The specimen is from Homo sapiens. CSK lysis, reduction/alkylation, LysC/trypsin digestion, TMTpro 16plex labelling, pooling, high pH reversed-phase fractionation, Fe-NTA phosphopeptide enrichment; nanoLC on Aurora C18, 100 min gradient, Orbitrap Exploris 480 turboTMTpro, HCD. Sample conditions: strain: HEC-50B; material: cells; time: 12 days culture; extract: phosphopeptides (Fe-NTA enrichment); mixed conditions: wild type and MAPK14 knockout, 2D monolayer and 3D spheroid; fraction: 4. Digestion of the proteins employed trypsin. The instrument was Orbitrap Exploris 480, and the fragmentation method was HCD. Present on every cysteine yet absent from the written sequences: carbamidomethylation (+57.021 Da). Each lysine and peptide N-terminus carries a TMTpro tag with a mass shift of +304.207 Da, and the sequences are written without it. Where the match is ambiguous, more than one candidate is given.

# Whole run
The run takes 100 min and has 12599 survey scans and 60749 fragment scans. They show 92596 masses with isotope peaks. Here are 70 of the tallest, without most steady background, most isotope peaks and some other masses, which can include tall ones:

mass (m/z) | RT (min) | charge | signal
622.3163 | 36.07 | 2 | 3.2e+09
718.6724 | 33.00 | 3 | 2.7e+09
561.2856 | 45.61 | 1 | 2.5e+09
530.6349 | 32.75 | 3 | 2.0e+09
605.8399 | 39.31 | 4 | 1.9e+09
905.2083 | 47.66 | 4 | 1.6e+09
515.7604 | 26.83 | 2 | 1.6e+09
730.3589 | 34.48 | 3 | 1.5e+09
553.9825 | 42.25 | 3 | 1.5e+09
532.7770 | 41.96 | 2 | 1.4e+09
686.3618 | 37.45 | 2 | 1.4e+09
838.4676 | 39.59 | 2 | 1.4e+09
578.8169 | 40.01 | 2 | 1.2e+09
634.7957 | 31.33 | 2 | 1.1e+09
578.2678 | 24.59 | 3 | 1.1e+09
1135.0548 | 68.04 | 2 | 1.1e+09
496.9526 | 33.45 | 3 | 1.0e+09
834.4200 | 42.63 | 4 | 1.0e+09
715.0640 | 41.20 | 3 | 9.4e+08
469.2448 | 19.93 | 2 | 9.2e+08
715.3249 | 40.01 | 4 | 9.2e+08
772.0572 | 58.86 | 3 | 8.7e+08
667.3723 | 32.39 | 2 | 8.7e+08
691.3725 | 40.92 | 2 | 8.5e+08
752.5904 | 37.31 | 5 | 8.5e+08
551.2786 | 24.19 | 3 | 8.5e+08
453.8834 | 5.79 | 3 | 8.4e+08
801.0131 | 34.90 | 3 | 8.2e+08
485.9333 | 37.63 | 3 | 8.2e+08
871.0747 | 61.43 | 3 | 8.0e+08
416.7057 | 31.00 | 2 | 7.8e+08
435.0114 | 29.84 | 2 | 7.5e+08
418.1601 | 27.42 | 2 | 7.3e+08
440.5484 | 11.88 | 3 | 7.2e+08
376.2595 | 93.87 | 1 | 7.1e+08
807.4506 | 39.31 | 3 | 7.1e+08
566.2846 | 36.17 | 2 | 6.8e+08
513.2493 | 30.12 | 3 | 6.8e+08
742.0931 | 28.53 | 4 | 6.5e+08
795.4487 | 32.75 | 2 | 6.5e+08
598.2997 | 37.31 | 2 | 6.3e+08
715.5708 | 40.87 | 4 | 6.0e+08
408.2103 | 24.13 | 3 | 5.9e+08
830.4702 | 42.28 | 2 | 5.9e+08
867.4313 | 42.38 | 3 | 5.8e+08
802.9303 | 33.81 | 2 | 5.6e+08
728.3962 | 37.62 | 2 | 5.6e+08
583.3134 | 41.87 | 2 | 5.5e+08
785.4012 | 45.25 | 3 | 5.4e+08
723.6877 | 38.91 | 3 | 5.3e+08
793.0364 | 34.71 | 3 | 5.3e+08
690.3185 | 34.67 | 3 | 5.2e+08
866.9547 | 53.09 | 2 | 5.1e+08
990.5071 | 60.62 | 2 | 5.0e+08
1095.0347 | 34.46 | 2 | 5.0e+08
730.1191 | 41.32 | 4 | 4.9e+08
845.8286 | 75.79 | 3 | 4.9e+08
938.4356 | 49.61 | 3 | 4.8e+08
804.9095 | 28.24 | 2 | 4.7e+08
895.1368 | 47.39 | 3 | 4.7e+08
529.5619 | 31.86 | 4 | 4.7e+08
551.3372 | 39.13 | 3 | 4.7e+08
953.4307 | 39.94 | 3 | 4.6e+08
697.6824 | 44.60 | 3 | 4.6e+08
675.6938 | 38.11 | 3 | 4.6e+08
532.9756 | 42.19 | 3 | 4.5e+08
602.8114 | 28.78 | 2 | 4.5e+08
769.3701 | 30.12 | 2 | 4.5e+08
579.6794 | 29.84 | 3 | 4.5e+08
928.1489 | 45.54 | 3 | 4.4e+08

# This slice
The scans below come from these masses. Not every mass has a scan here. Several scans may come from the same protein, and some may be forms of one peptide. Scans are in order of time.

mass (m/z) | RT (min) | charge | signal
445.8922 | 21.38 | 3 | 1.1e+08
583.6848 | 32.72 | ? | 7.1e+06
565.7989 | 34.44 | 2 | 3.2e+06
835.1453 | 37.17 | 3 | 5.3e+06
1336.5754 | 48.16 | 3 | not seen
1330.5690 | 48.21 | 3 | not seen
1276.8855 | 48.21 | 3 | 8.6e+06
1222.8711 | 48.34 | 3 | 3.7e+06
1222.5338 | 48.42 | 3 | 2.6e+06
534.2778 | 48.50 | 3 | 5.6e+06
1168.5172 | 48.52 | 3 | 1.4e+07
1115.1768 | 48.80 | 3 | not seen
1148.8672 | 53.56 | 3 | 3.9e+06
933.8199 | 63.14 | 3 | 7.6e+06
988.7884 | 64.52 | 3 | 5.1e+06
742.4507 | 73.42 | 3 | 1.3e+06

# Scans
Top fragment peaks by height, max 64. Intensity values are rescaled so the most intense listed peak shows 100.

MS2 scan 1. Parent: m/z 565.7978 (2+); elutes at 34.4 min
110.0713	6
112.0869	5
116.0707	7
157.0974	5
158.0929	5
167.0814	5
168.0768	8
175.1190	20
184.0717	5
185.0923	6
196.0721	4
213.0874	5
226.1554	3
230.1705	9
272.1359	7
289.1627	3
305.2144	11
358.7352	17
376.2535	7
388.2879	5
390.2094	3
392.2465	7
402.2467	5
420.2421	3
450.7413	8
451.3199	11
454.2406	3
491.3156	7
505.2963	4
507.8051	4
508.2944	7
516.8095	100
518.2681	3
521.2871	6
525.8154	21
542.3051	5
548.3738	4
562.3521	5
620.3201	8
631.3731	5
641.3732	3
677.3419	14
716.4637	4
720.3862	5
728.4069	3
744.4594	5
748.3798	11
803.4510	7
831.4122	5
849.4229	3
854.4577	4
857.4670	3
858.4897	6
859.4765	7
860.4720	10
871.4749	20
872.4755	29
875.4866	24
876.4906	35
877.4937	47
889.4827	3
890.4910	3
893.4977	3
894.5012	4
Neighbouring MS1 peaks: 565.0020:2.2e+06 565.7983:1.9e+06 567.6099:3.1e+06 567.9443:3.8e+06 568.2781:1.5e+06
Fragment matches: 175.12 = y(1); 289.16 = y(2); 402.25 = y(3); 392.25 = b(1); 491.32 = b(2); 562.35 = b(3); 158.09 = y(1)-NH3; 272.14 = y(2)-NH3; 542.31 = y(5)-H3PO4; 641.37 = y(6)-H3PO4; 631.37 = b(4)-H3PO4; 744.46 = b(5)-H3PO4; 516.81 = precursor-H3PO4++; 112.09 = Imm-R-NH3; 305.21 = cleaved tag
Top candidate: SVAS(ph)LNR (firm, 99%)
Protein: Tyrosine-protein phosphatase non-receptor type 13 (PTPN13, Q12923)

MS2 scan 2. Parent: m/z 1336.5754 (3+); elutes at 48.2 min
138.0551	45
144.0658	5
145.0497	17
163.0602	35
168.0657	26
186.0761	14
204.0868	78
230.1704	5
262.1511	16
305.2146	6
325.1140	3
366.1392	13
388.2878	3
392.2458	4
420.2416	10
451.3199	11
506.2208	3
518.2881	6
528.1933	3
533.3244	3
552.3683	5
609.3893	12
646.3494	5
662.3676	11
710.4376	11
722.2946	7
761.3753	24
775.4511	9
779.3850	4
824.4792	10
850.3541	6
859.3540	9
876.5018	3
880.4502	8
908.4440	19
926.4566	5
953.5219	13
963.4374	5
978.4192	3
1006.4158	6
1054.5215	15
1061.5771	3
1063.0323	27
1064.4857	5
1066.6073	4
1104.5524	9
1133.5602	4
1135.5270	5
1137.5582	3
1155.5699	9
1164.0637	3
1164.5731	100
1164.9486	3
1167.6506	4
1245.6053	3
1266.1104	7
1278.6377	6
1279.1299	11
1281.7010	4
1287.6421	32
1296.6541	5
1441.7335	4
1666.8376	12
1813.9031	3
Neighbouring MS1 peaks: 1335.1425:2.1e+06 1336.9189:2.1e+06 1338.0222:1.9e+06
Fragment matches: 262.15 = y(2); 506.22 = y(4); 722.29 = y(6); 850.35 = y(7); 963.44 = y(8); 1064.49 = y(9); 1135.53 = y(10); 420.24 = b(1); 533.32 = b(2); 662.37 = b(3); 775.45 = b(4); 876.50 = b(5); 1061.58 = b(7); 392.25 = a(1); 138.06 = HexNAc fragment oxonium; 144.07 = HexNAc fragment oxonium; 168.07 = HexNAc-2H2O oxonium; 186.08 = HexNAc-H2O oxonium; 204.09 = HexNAc oxonium; 366.14 = HexHexNAc oxonium; 528.19 = Hex2HexNAc oxonium; 1063.03 = Y0++; 1164.57 = Y1++; 1266.11 = Y2++; 305.21 = cleaved tag
Top candidate: DLEITNATLQSEEDSR plus an N-glycan near 1882 Da; its composition is open, taking the precursor as the M+1 isotope peak (good, 90%)
Protein: Endoplasmic reticulum aminopeptidase 2 (ERAP2, Q6P179)

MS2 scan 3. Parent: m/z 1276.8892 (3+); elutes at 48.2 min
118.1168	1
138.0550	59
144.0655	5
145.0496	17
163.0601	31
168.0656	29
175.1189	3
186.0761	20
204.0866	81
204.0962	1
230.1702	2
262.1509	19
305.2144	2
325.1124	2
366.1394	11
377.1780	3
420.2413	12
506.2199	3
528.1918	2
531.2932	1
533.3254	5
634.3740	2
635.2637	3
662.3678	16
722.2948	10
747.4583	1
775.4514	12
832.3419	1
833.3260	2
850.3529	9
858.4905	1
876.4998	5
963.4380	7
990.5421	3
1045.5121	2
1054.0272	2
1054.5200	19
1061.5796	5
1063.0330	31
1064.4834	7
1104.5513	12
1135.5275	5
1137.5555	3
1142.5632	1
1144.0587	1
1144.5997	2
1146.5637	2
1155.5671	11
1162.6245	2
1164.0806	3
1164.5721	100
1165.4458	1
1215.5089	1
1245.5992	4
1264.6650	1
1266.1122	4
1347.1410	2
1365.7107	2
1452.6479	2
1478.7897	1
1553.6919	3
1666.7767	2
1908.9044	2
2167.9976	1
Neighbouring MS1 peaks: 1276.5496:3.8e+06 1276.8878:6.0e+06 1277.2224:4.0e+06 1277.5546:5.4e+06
Fragment matches: 175.12 = y(1); 262.15 = y(2); 377.18 = y(3); 506.22 = y(4); 635.26 = y(5); 722.29 = y(6); 850.35 = y(7); 963.44 = y(8); 1064.48 = y(9); 1135.53 = y(10); 420.24 = b(1); 533.33 = b(2); 662.37 = b(3); 775.45 = b(4); 876.50 = b(5); 990.54 = b(6); 1061.58 = b(7); 1162.62 = b(8); 832.34 = y(7)-H2O; 833.33 = y(7)-NH3; 858.49 = b(5)-H2O; 634.37 = a(3); 747.46 = a(4); 138.06 = HexNAc fragment oxonium; 144.07 = HexNAc fragment oxonium; 168.07 = HexNAc-2H2O oxonium; 186.08 = HexNAc-H2O oxonium; 204.09 = HexNAc oxonium; 366.14 = HexHexNAc oxonium; 528.19 = Hex2HexNAc oxonium; 1063.03 = Y0++; 1164.57 = Y1++; 1266.11 = Y2++; 1347.14 = Y3++; 305.21 = cleaved tag
Top candidate: DLEITN(HexNAc2Hex8)ATLQSEEDSR via the M+1 peak (good, 90%)
Protein: Endoplasmic reticulum aminopeptidase 2 (ERAP2, Q6P179)

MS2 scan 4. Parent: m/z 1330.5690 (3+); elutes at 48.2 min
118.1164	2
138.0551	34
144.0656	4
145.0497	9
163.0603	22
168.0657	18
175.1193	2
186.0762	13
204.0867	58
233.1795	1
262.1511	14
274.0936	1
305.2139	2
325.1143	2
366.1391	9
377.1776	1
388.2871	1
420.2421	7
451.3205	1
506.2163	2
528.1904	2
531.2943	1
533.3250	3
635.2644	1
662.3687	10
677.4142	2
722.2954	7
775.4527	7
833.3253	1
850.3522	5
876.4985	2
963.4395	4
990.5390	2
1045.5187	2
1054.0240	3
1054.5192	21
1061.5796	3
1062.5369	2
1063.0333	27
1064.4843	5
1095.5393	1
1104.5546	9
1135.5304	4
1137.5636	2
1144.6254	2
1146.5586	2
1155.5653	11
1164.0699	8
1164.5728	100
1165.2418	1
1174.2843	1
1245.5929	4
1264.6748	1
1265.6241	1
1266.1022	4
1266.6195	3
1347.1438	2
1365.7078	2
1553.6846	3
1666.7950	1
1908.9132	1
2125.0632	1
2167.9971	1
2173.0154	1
Fragment matches: 175.12 = y(1); 262.15 = y(2); 377.18 = y(3); 506.22 = y(4); 635.26 = y(5); 722.30 = y(6); 850.35 = y(7); 963.44 = y(8); 1064.48 = y(9); 1135.53 = y(10); 420.24 = b(1); 533.33 = b(2); 662.37 = b(3); 775.45 = b(4); 876.50 = b(5); 990.54 = b(6); 1061.58 = b(7); 833.33 = y(7)-NH3; 1144.63 = b(8)-H2O; 138.06 = HexNAc fragment oxonium; 144.07 = HexNAc fragment oxonium; 168.07 = HexNAc-2H2O oxonium; 186.08 = HexNAc-H2O oxonium; 204.09 = HexNAc oxonium; 366.14 = HexHexNAc oxonium; 528.19 = Hex2HexNAc oxonium; 1063.03 = Y0++; 1164.57 = Y1++; 1266.10 = Y2++; 1347.14 = Y3++; 2125.06 = Y0; 305.21 = cleaved tag
Top candidate: DLEITN(HexNAc2Hex9)ATLQSEEDSR (good, 90%)
Protein: Endoplasmic reticulum aminopeptidase 2 (ERAP2, Q6P179)

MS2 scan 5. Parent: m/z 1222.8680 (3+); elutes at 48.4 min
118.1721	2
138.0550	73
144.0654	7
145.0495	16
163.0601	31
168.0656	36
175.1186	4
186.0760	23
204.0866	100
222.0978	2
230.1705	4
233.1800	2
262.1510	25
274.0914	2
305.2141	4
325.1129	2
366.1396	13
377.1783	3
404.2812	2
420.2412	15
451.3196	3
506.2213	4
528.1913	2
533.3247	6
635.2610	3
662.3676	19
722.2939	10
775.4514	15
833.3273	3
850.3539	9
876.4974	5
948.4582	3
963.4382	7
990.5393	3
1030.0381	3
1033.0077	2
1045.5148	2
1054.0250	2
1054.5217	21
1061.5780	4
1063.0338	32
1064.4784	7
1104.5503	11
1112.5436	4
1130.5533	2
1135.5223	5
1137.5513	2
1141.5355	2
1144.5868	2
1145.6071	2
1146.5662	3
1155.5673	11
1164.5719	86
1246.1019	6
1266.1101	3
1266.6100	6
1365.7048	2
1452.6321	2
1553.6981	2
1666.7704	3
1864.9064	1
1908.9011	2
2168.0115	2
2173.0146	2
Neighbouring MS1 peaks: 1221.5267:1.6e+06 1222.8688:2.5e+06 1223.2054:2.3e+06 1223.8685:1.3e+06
Fragment matches: 175.12 = y(1); 262.15 = y(2); 377.18 = y(3); 506.22 = y(4); 635.26 = y(5); 722.29 = y(6); 850.35 = y(7); 963.44 = y(8); 1064.48 = y(9); 1135.52 = y(10); 420.24 = b(1); 533.32 = b(2); 662.37 = b(3); 775.45 = b(4); 876.50 = b(5); 990.54 = b(6); 1061.58 = b(7); 833.33 = y(7)-NH3; 1145.61 = b(8)-NH3; 138.06 = HexNAc fragment oxonium; 144.07 = HexNAc fragment oxonium; 168.07 = HexNAc-2H2O oxonium; 186.08 = HexNAc-H2O oxonium; 204.09 = HexNAc oxonium; 366.14 = HexHexNAc oxonium; 528.19 = Hex2HexNAc oxonium; 1063.03 = Y0++; 1164.57 = Y1++; 1266.11 = Y2++; 305.21 = cleaved tag; 1266.61 = Y2++ 13C
Top candidate: DLEITN(HexNAc2Hex7)ATLQSEEDSR via the M+1 peak (good, 90%)
Protein: Endoplasmic reticulum aminopeptidase 2 (ERAP2, Q6P179)

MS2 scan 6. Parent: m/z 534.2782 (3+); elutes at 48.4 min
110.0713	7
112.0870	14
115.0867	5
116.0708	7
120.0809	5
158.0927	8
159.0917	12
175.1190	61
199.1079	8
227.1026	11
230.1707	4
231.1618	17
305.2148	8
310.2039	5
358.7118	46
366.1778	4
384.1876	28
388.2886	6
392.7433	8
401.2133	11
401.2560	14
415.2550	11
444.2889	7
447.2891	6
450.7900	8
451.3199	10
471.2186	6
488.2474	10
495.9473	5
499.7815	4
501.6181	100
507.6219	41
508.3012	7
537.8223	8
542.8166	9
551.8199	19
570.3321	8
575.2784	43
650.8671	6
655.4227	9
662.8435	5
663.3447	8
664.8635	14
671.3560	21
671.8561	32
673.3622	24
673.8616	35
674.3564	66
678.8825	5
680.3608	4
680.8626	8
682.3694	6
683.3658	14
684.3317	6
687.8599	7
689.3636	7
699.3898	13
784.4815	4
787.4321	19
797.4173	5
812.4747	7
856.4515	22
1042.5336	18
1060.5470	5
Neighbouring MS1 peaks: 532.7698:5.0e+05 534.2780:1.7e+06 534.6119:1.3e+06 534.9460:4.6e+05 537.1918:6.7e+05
Fragment matches: 175.12 = y(1); 401.21 = y(3); 488.25 = y(4); 575.28 = y(5); 787.43 = y(7); 231.16 = b(1)++; 158.09 = y(1)-NH3; 384.19 = y(3)-NH3; 471.22 = y(4)-NH3; 856.45 = y(8)-H3PO4; 1042.53 = y(9)-H3PO4; 358.71 = b(3)-H3PO4++; 415.26 = b(4)-H3PO4++; 508.30 = b(6)-H3PO4++; 551.82 = b(7)-H3PO4++; 664.86 = b(9)-H3PO4++; 501.62 = precursor-H3PO4+++; 199.11 = internal-PE-CO; 227.10 = internal-PE; 112.09 = Imm-R-NH3; 159.09 = Imm-W; 305.21 = cleaved tag
Top candidate: RWS(ph)IVSSPER (firm, 99%)
Protein: Tyrosine-protein phosphatase non-receptor type 13 (PTPN13, Q12923)

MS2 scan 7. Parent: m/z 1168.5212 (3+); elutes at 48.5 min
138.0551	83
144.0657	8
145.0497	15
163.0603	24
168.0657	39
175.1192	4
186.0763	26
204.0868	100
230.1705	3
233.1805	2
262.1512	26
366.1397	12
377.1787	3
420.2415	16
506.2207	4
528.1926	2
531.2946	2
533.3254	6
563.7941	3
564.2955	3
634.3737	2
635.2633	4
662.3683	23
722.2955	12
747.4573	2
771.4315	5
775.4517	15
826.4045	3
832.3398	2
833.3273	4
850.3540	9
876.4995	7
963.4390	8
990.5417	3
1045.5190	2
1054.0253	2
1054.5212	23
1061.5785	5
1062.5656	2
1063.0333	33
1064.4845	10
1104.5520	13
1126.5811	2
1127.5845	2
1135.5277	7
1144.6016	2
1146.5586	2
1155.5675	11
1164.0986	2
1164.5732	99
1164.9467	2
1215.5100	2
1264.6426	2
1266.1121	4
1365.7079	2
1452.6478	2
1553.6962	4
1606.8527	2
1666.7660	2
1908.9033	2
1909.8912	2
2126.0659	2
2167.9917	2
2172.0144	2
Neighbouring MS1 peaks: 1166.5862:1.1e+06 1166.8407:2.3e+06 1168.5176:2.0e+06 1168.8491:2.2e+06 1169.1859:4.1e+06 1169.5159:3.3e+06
Fragment matches: 175.12 = y(1); 262.15 = y(2); 377.18 = y(3); 506.22 = y(4); 635.26 = y(5); 722.30 = y(6); 850.35 = y(7); 963.44 = y(8); 1064.48 = y(9); 1135.53 = y(10); 420.24 = b(1); 533.33 = b(2); 662.37 = b(3); 775.45 = b(4); 876.50 = b(5); 990.54 = b(6); 1061.58 = b(7); 832.34 = y(7)-H2O; 833.33 = y(7)-NH3; 634.37 = a(3); 747.46 = a(4); 138.06 = HexNAc fragment oxonium; 144.07 = HexNAc fragment oxonium; 168.07 = HexNAc-2H2O oxonium; 186.08 = HexNAc-H2O oxonium; 204.09 = HexNAc oxonium; 366.14 = HexHexNAc oxonium; 528.19 = Hex2HexNAc oxonium; 1063.03 = Y0++; 1164.57 = Y1++; 1266.11 = Y2++
Top candidate: DLEITN(HexNAc2Hex6)ATLQSEEDSR (good, 90%)
Protein: Endoplasmic reticulum aminopeptidase 2 (ERAP2, Q6P179)

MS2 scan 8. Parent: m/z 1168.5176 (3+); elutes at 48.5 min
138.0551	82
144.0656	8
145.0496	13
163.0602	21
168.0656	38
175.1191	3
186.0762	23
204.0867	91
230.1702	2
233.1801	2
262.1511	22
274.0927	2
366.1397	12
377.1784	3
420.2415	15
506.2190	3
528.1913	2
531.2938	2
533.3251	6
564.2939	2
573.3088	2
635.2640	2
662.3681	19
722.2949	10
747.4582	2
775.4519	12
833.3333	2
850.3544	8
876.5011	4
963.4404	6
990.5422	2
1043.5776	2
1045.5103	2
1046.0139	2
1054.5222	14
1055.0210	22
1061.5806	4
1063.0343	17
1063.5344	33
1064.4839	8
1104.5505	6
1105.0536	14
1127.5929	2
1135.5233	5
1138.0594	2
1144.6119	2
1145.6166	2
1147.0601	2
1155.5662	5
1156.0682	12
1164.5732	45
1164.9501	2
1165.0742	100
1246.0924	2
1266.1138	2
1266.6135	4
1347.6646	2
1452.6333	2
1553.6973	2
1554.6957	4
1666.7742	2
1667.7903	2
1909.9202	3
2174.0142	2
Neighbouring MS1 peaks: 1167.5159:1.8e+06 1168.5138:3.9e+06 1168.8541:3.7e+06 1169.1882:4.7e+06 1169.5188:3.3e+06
Fragment matches: 175.12 = y(1); 262.15 = y(2); 377.18 = y(3); 506.22 = y(4); 635.26 = y(5); 722.29 = y(6); 850.35 = y(7); 963.44 = y(8); 1064.48 = y(9); 1135.52 = y(10); 420.24 = b(1); 533.33 = b(2); 662.37 = b(3); 775.45 = b(4); 876.50 = b(5); 990.54 = b(6); 1061.58 = b(7); 833.33 = y(7)-NH3; 1043.58 = b(7)-H2O; 1144.61 = b(8)-H2O; 747.46 = a(4); 138.06 = HexNAc fragment oxonium; 144.07 = HexNAc fragment oxonium; 168.07 = HexNAc-2H2O oxonium; 186.08 = HexNAc-H2O oxonium; 204.09 = HexNAc oxonium; 366.14 = HexHexNAc oxonium; 528.19 = Hex2HexNAc oxonium; 1063.03 = Y0++; 1164.57 = Y1++; 1266.11 = Y2++; 1063.53 = Y0++ 13C; 1145.62 = b(8)-H2O 13C; 1165.07 = Y1++ 13C; 1266.61 = Y2++ 13C
Top candidate: DLEITN(HexNAc2Hex6)ATLQSEEDSR (good, 90%)
Protein: Endoplasmic reticulum aminopeptidase 2 (ERAP2, Q6P179)

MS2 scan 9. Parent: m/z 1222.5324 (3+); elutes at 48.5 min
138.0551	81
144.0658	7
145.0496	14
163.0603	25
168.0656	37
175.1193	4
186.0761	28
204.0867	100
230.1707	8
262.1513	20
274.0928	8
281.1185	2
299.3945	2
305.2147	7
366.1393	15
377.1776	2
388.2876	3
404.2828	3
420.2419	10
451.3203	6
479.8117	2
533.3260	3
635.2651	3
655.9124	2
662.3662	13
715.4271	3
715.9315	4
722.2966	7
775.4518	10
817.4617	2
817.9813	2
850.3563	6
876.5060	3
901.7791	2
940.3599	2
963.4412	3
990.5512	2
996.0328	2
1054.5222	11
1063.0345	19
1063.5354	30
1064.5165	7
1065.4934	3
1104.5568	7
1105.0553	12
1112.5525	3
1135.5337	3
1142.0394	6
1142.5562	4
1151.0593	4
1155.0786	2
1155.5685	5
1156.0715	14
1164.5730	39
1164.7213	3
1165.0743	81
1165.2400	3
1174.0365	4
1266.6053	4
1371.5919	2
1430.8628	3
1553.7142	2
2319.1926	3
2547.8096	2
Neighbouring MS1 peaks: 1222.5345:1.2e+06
Fragment matches: 175.12 = y(1); 262.15 = y(2); 377.18 = y(3); 635.27 = y(5); 722.30 = y(6); 850.36 = y(7); 963.44 = y(8); 1135.53 = y(10); 420.24 = b(1); 533.33 = b(2); 662.37 = b(3); 775.45 = b(4); 876.51 = b(5); 990.55 = b(6); 138.06 = HexNAc fragment oxonium; 144.07 = HexNAc fragment oxonium; 168.07 = HexNAc-2H2O oxonium; 186.08 = HexNAc-H2O oxonium; 204.09 = HexNAc oxonium; 366.14 = HexHexNAc oxonium; 1063.03 = Y0++; 1164.57 = Y1++; 305.21 = cleaved tag; 1063.54 = Y0++ 13C; 1165.07 = Y1++ 13C
Top candidate: DLEITN(HexNAc2Hex7)ATLQSEEDSR (good, 90%)
Protein: Endoplasmic reticulum aminopeptidase 2 (ERAP2, Q6P179)

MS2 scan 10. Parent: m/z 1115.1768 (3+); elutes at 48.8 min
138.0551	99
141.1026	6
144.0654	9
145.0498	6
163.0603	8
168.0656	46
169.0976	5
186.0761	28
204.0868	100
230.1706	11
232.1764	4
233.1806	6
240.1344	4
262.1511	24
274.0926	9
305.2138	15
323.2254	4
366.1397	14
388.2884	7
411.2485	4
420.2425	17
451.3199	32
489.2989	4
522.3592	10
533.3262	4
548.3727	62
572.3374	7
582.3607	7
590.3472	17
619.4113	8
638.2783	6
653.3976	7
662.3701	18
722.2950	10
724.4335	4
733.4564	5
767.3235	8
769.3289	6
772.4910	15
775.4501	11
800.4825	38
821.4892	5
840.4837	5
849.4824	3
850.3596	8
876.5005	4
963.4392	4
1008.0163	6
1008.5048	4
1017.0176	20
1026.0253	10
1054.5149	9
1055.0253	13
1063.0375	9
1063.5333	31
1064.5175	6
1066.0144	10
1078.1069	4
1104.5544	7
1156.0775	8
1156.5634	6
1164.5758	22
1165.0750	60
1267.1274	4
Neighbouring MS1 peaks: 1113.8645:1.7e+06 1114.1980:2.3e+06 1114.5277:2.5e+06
Fragment matches: 262.15 = y(2); 722.30 = y(6); 850.36 = y(7); 963.44 = y(8); 420.24 = b(1); 533.33 = b(2); 662.37 = b(3); 775.45 = b(4); 876.50 = b(5); 138.06 = HexNAc fragment oxonium; 144.07 = HexNAc fragment oxonium; 168.07 = HexNAc-2H2O oxonium; 186.08 = HexNAc-H2O oxonium; 204.09 = HexNAc oxonium; 366.14 = HexHexNAc oxonium; 1063.04 = Y0++; 1164.58 = Y1++; 305.21 = cleaved tag; 1165.08 = Y1++ 13C
Top candidate: DLEITNATLQSEEDSR carrying about 1216 Da of N-glycan of unsettled composition, taking the precursor as the M+2 isotope peak (good, 90%)
Protein: Endoplasmic reticulum aminopeptidase 2 (ERAP2, Q6P179)

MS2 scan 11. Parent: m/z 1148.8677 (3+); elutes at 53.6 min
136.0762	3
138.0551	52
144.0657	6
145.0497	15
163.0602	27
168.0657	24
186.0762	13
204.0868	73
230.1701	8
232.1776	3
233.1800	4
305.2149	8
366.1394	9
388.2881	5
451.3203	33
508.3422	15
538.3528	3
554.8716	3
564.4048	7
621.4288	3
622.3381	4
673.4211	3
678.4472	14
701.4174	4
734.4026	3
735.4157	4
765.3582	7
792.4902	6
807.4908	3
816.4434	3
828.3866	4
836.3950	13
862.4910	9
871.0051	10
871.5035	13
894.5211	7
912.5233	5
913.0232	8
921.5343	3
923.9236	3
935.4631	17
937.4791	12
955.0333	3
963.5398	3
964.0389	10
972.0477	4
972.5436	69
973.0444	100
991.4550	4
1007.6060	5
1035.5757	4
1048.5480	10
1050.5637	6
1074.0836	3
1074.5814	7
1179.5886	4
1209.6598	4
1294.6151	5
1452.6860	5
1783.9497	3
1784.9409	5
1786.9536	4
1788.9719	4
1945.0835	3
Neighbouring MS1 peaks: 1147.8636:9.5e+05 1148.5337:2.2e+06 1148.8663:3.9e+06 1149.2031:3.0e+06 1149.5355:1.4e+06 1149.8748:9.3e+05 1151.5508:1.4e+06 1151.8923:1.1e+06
Fragment matches: 451.32 = y(1); 564.40 = y(2); 678.45 = y(3); 807.49 = y(4); 894.52 = y(5); 1007.61 = y(6); 1209.66 = y(8); 734.40 = b(4); 138.06 = HexNAc fragment oxonium; 144.07 = HexNAc fragment oxonium; 168.07 = HexNAc-2H2O oxonium; 186.08 = HexNAc-H2O oxonium; 204.09 = HexNAc oxonium; 366.14 = HexHexNAc oxonium; 871.01 = Y0++; 972.54 = Y1++; 1074.08 = Y2++; 305.21 = cleaved tag; 871.50 = Y0++ 13C; 973.04 = Y1++ 13C; 1074.58 = Y2++ 13C
Top candidate: N(HexNAc2Hex8)ISDISENLK via the M+1 peak (good, 90%)
Protein: Endoplasmic reticulum aminopeptidase 2 (ERAP2, Q6P179)

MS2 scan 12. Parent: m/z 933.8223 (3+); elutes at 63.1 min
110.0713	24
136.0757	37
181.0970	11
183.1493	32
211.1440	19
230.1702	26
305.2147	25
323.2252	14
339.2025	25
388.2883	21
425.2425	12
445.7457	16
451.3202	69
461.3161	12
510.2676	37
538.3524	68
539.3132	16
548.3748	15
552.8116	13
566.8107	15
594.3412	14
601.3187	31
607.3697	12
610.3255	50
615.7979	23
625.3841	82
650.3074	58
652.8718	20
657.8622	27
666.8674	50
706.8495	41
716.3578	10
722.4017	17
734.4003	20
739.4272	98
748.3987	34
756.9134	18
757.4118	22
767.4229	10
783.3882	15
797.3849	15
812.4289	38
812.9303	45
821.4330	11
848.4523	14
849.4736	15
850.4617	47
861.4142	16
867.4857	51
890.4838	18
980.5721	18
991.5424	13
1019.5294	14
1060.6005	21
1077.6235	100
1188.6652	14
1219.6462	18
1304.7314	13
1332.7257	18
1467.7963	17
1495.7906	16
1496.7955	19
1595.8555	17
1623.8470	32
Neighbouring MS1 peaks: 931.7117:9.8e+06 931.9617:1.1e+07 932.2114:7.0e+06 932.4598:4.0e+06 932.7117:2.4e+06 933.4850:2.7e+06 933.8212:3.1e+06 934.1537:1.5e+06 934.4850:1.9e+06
Fragment matches: 451.32 = y(1); 538.35 = y(2); 625.38 = y(3); 739.43 = y(4); 867.49 = y(5); 980.57 = y(6); 1077.62 = y(7); 539.31 = y(7)++; 461.32 = b(1); 615.80 = b(7)++; 797.38 = b(10)++; 861.41 = b(11)++; 607.37 = y(3)-H2O; 722.40 = y(4)-NH3; 849.47 = y(5)-H2O; 850.46 = y(5)-NH3; 425.24 = y(5)-H2O++; 1060.60 = y(7)-NH3; 1188.67 = y(8)-NH3; 594.34 = y(8)-H2O++; 890.48 = b(5)-H3PO4; 445.75 = b(5)-H3PO4++; 1019.53 = b(6)-H3PO4; 510.27 = b(6)-H3PO4++; 566.81 = b(7)-H3PO4++; 1219.65 = b(8)-H3PO4; 610.33 = b(8)-H3PO4++; 650.31 = b(8)-H2O++; 1332.73 = b(9)-H3PO4; 666.87 = b(9)-H3PO4++; 706.85 = b(9)-H2O++; 1495.79 = b(10)-H3PO4; 748.40 = b(10)-H3PO4++; 1623.85 = b(11)-H3PO4; 812.43 = b(11)-H3PO4++; 183.15 = internal-PL-CO; 211.14 = internal-PL; 339.20 = internal-QPL; 136.08 = Imm-Y; 305.21 = cleaved tag; 812.93 = b(11)-H3PO4++ 13C; 1496.80 = b(10)-H3PO4 13C
Top candidate: RLSCS(ph)ELSLYQPLQNSSK via the M+1 peak (good, 85%); else RLS(ph)CSELSLYQPLQNSSK via the M+1 peak (speculative, 15%)
Localization is not certain.
Protein: Tyrosine-protein phosphatase non-receptor type 13 (PTPN13, Q12923)

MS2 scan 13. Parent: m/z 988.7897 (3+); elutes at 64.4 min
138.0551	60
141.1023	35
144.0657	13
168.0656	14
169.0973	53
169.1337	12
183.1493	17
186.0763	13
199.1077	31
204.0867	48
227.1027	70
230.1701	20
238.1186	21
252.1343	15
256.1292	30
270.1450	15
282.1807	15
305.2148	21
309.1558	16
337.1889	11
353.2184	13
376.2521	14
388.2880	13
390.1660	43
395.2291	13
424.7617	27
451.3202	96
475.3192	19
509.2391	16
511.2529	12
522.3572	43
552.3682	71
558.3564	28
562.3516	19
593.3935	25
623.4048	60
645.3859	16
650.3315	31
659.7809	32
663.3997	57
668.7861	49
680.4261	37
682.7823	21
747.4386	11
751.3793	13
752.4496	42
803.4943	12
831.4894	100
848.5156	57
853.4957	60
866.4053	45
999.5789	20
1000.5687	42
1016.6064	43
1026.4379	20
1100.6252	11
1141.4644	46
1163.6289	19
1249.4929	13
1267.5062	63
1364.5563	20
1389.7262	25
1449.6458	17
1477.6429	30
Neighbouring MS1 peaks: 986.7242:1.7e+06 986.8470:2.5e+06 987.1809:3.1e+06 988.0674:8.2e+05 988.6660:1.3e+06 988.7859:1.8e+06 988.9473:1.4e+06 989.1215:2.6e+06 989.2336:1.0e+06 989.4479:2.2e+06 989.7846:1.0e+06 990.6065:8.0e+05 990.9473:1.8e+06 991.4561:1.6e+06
Fragment matches: 451.32 = y(1); 552.37 = y(2); 623.40 = y(3); 752.45 = y(4); 853.50 = y(5); 1000.57 = y(6); 1163.63 = y(7); 1389.73 = y(9); 650.33 = b(3); 751.38 = b(4); 866.41 = b(5); 1026.44 = b(6); 1141.46 = b(7); 1267.51 = b(9)-H3PO4; 1364.56 = b(10)-H3PO4; 1477.64 = b(11)-H3PO4; 390.17 = internal-PEY; 305.21 = cleaved tag
Top candidate: TEDTDCDGS(ph)PLPEYFTEATK (good, 90%)
Protein: Tyrosine-protein phosphatase non-receptor type 13 (PTPN13, Q12923)

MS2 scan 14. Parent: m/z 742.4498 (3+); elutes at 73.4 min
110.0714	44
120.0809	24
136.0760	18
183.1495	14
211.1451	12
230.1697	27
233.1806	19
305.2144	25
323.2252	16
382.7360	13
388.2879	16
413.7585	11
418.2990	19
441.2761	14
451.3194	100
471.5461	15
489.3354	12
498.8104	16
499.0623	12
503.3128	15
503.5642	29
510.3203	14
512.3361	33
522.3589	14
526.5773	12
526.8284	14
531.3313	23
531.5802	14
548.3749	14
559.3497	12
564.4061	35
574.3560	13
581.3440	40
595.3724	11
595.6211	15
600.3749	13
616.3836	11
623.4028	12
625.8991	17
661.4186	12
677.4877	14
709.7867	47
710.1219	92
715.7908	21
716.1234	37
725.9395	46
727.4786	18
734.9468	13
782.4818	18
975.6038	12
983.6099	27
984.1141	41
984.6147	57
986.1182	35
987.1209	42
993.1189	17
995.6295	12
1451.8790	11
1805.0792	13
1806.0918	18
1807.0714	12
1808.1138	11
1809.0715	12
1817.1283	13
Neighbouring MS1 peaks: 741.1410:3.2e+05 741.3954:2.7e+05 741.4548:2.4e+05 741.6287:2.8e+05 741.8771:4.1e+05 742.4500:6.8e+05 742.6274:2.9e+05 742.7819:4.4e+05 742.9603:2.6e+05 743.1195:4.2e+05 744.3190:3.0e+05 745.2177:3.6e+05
Fragment matches: 451.32 = y(1); 564.41 = y(2); 677.49 = y(3); 503.31 = y(6)++; 418.30 = b(1); 489.34 = b(2); 727.48 = b(4)-NH3; 512.34 = b(7)-H3PO4++; 625.90 = b(9)-H3PO4++; 661.42 = b(10)-H3PO4++; 725.94 = b(11)-H3PO4++; 782.48 = b(12)-H3PO4++; 709.79 = precursor-H3PO4+++; 305.21 = cleaved tag; 710.12 = precursor-H3PO4+++ 13C
Top candidate: LAVRPLS(ph)VQAEILK (firm, 99%)
Protein: Tyrosine-protein phosphatase non-receptor type 13 (PTPN13, Q12923)

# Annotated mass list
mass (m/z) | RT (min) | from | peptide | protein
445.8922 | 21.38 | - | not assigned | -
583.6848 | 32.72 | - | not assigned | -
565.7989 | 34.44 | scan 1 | SVAS(ph)LNR | PTPN13
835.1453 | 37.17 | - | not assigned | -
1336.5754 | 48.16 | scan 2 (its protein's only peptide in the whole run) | DLEITNATLQSEEDSR, glycosylated (about 1882 Da of glycan, composition uncertain), taking the precursor as the M+1 isotope peak | ERAP2 (rests on one peptide)
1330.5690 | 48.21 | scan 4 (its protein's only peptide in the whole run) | DLEITN(HexNAc2Hex9)ATLQSEEDSR | ERAP2 (rests on one peptide)
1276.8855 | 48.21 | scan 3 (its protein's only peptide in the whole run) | DLEITN(HexNAc2Hex8)ATLQSEEDSR via the M+1 peak | ERAP2 (rests on one peptide)
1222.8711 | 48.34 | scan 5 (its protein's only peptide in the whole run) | DLEITN(HexNAc2Hex7)ATLQSEEDSR via the M+1 peak | ERAP2 (rests on one peptide)
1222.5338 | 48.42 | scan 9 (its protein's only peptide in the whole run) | DLEITN(HexNAc2Hex7)ATLQSEEDSR | ERAP2 (rests on one peptide)
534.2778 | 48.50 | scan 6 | RWS(ph)IVSSPER | PTPN13
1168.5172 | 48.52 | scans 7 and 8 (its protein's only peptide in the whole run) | DLEITN(HexNAc2Hex6)ATLQSEEDSR | ERAP2 (rests on one peptide)
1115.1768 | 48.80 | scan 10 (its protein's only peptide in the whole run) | DLEITNATLQSEEDSR, glycosylated (about 1216 Da of glycan, composition uncertain), taking the precursor as the M+2 isotope peak | ERAP2 (rests on one peptide)
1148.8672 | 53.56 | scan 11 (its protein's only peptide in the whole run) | N(HexNAc2Hex8)ISDISENLK via the M+1 peak | ERAP2 (rests on one peptide)
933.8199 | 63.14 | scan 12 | RLSCS(ph)ELSLYQPLQNSSK via the M+1 peak (site uncertain) | PTPN13
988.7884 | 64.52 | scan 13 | TEDTDCDGS(ph)PLPEYFTEATK | PTPN13
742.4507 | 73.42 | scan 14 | LAVRPLS(ph)VQAEILK | PTPN13

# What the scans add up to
- Scans 1, 6, 12, 13 and 14: 5 peptides of Tyrosine-protein phosphatase non-receptor type 13 (PTPN13, Q12923). These scans cover residues 920-951, 1026-1032, 1080-1089 and 2099-2118 of its 2485 residues.
- Scans 2, 3, 4, 5, 7, 8, 9, 10 and 11: 2 peptides of Endoplasmic reticulum aminopeptidase 2 (ERAP2, Q6P179). These scans cover residues 114-129 and 714-723 of its 960 residues.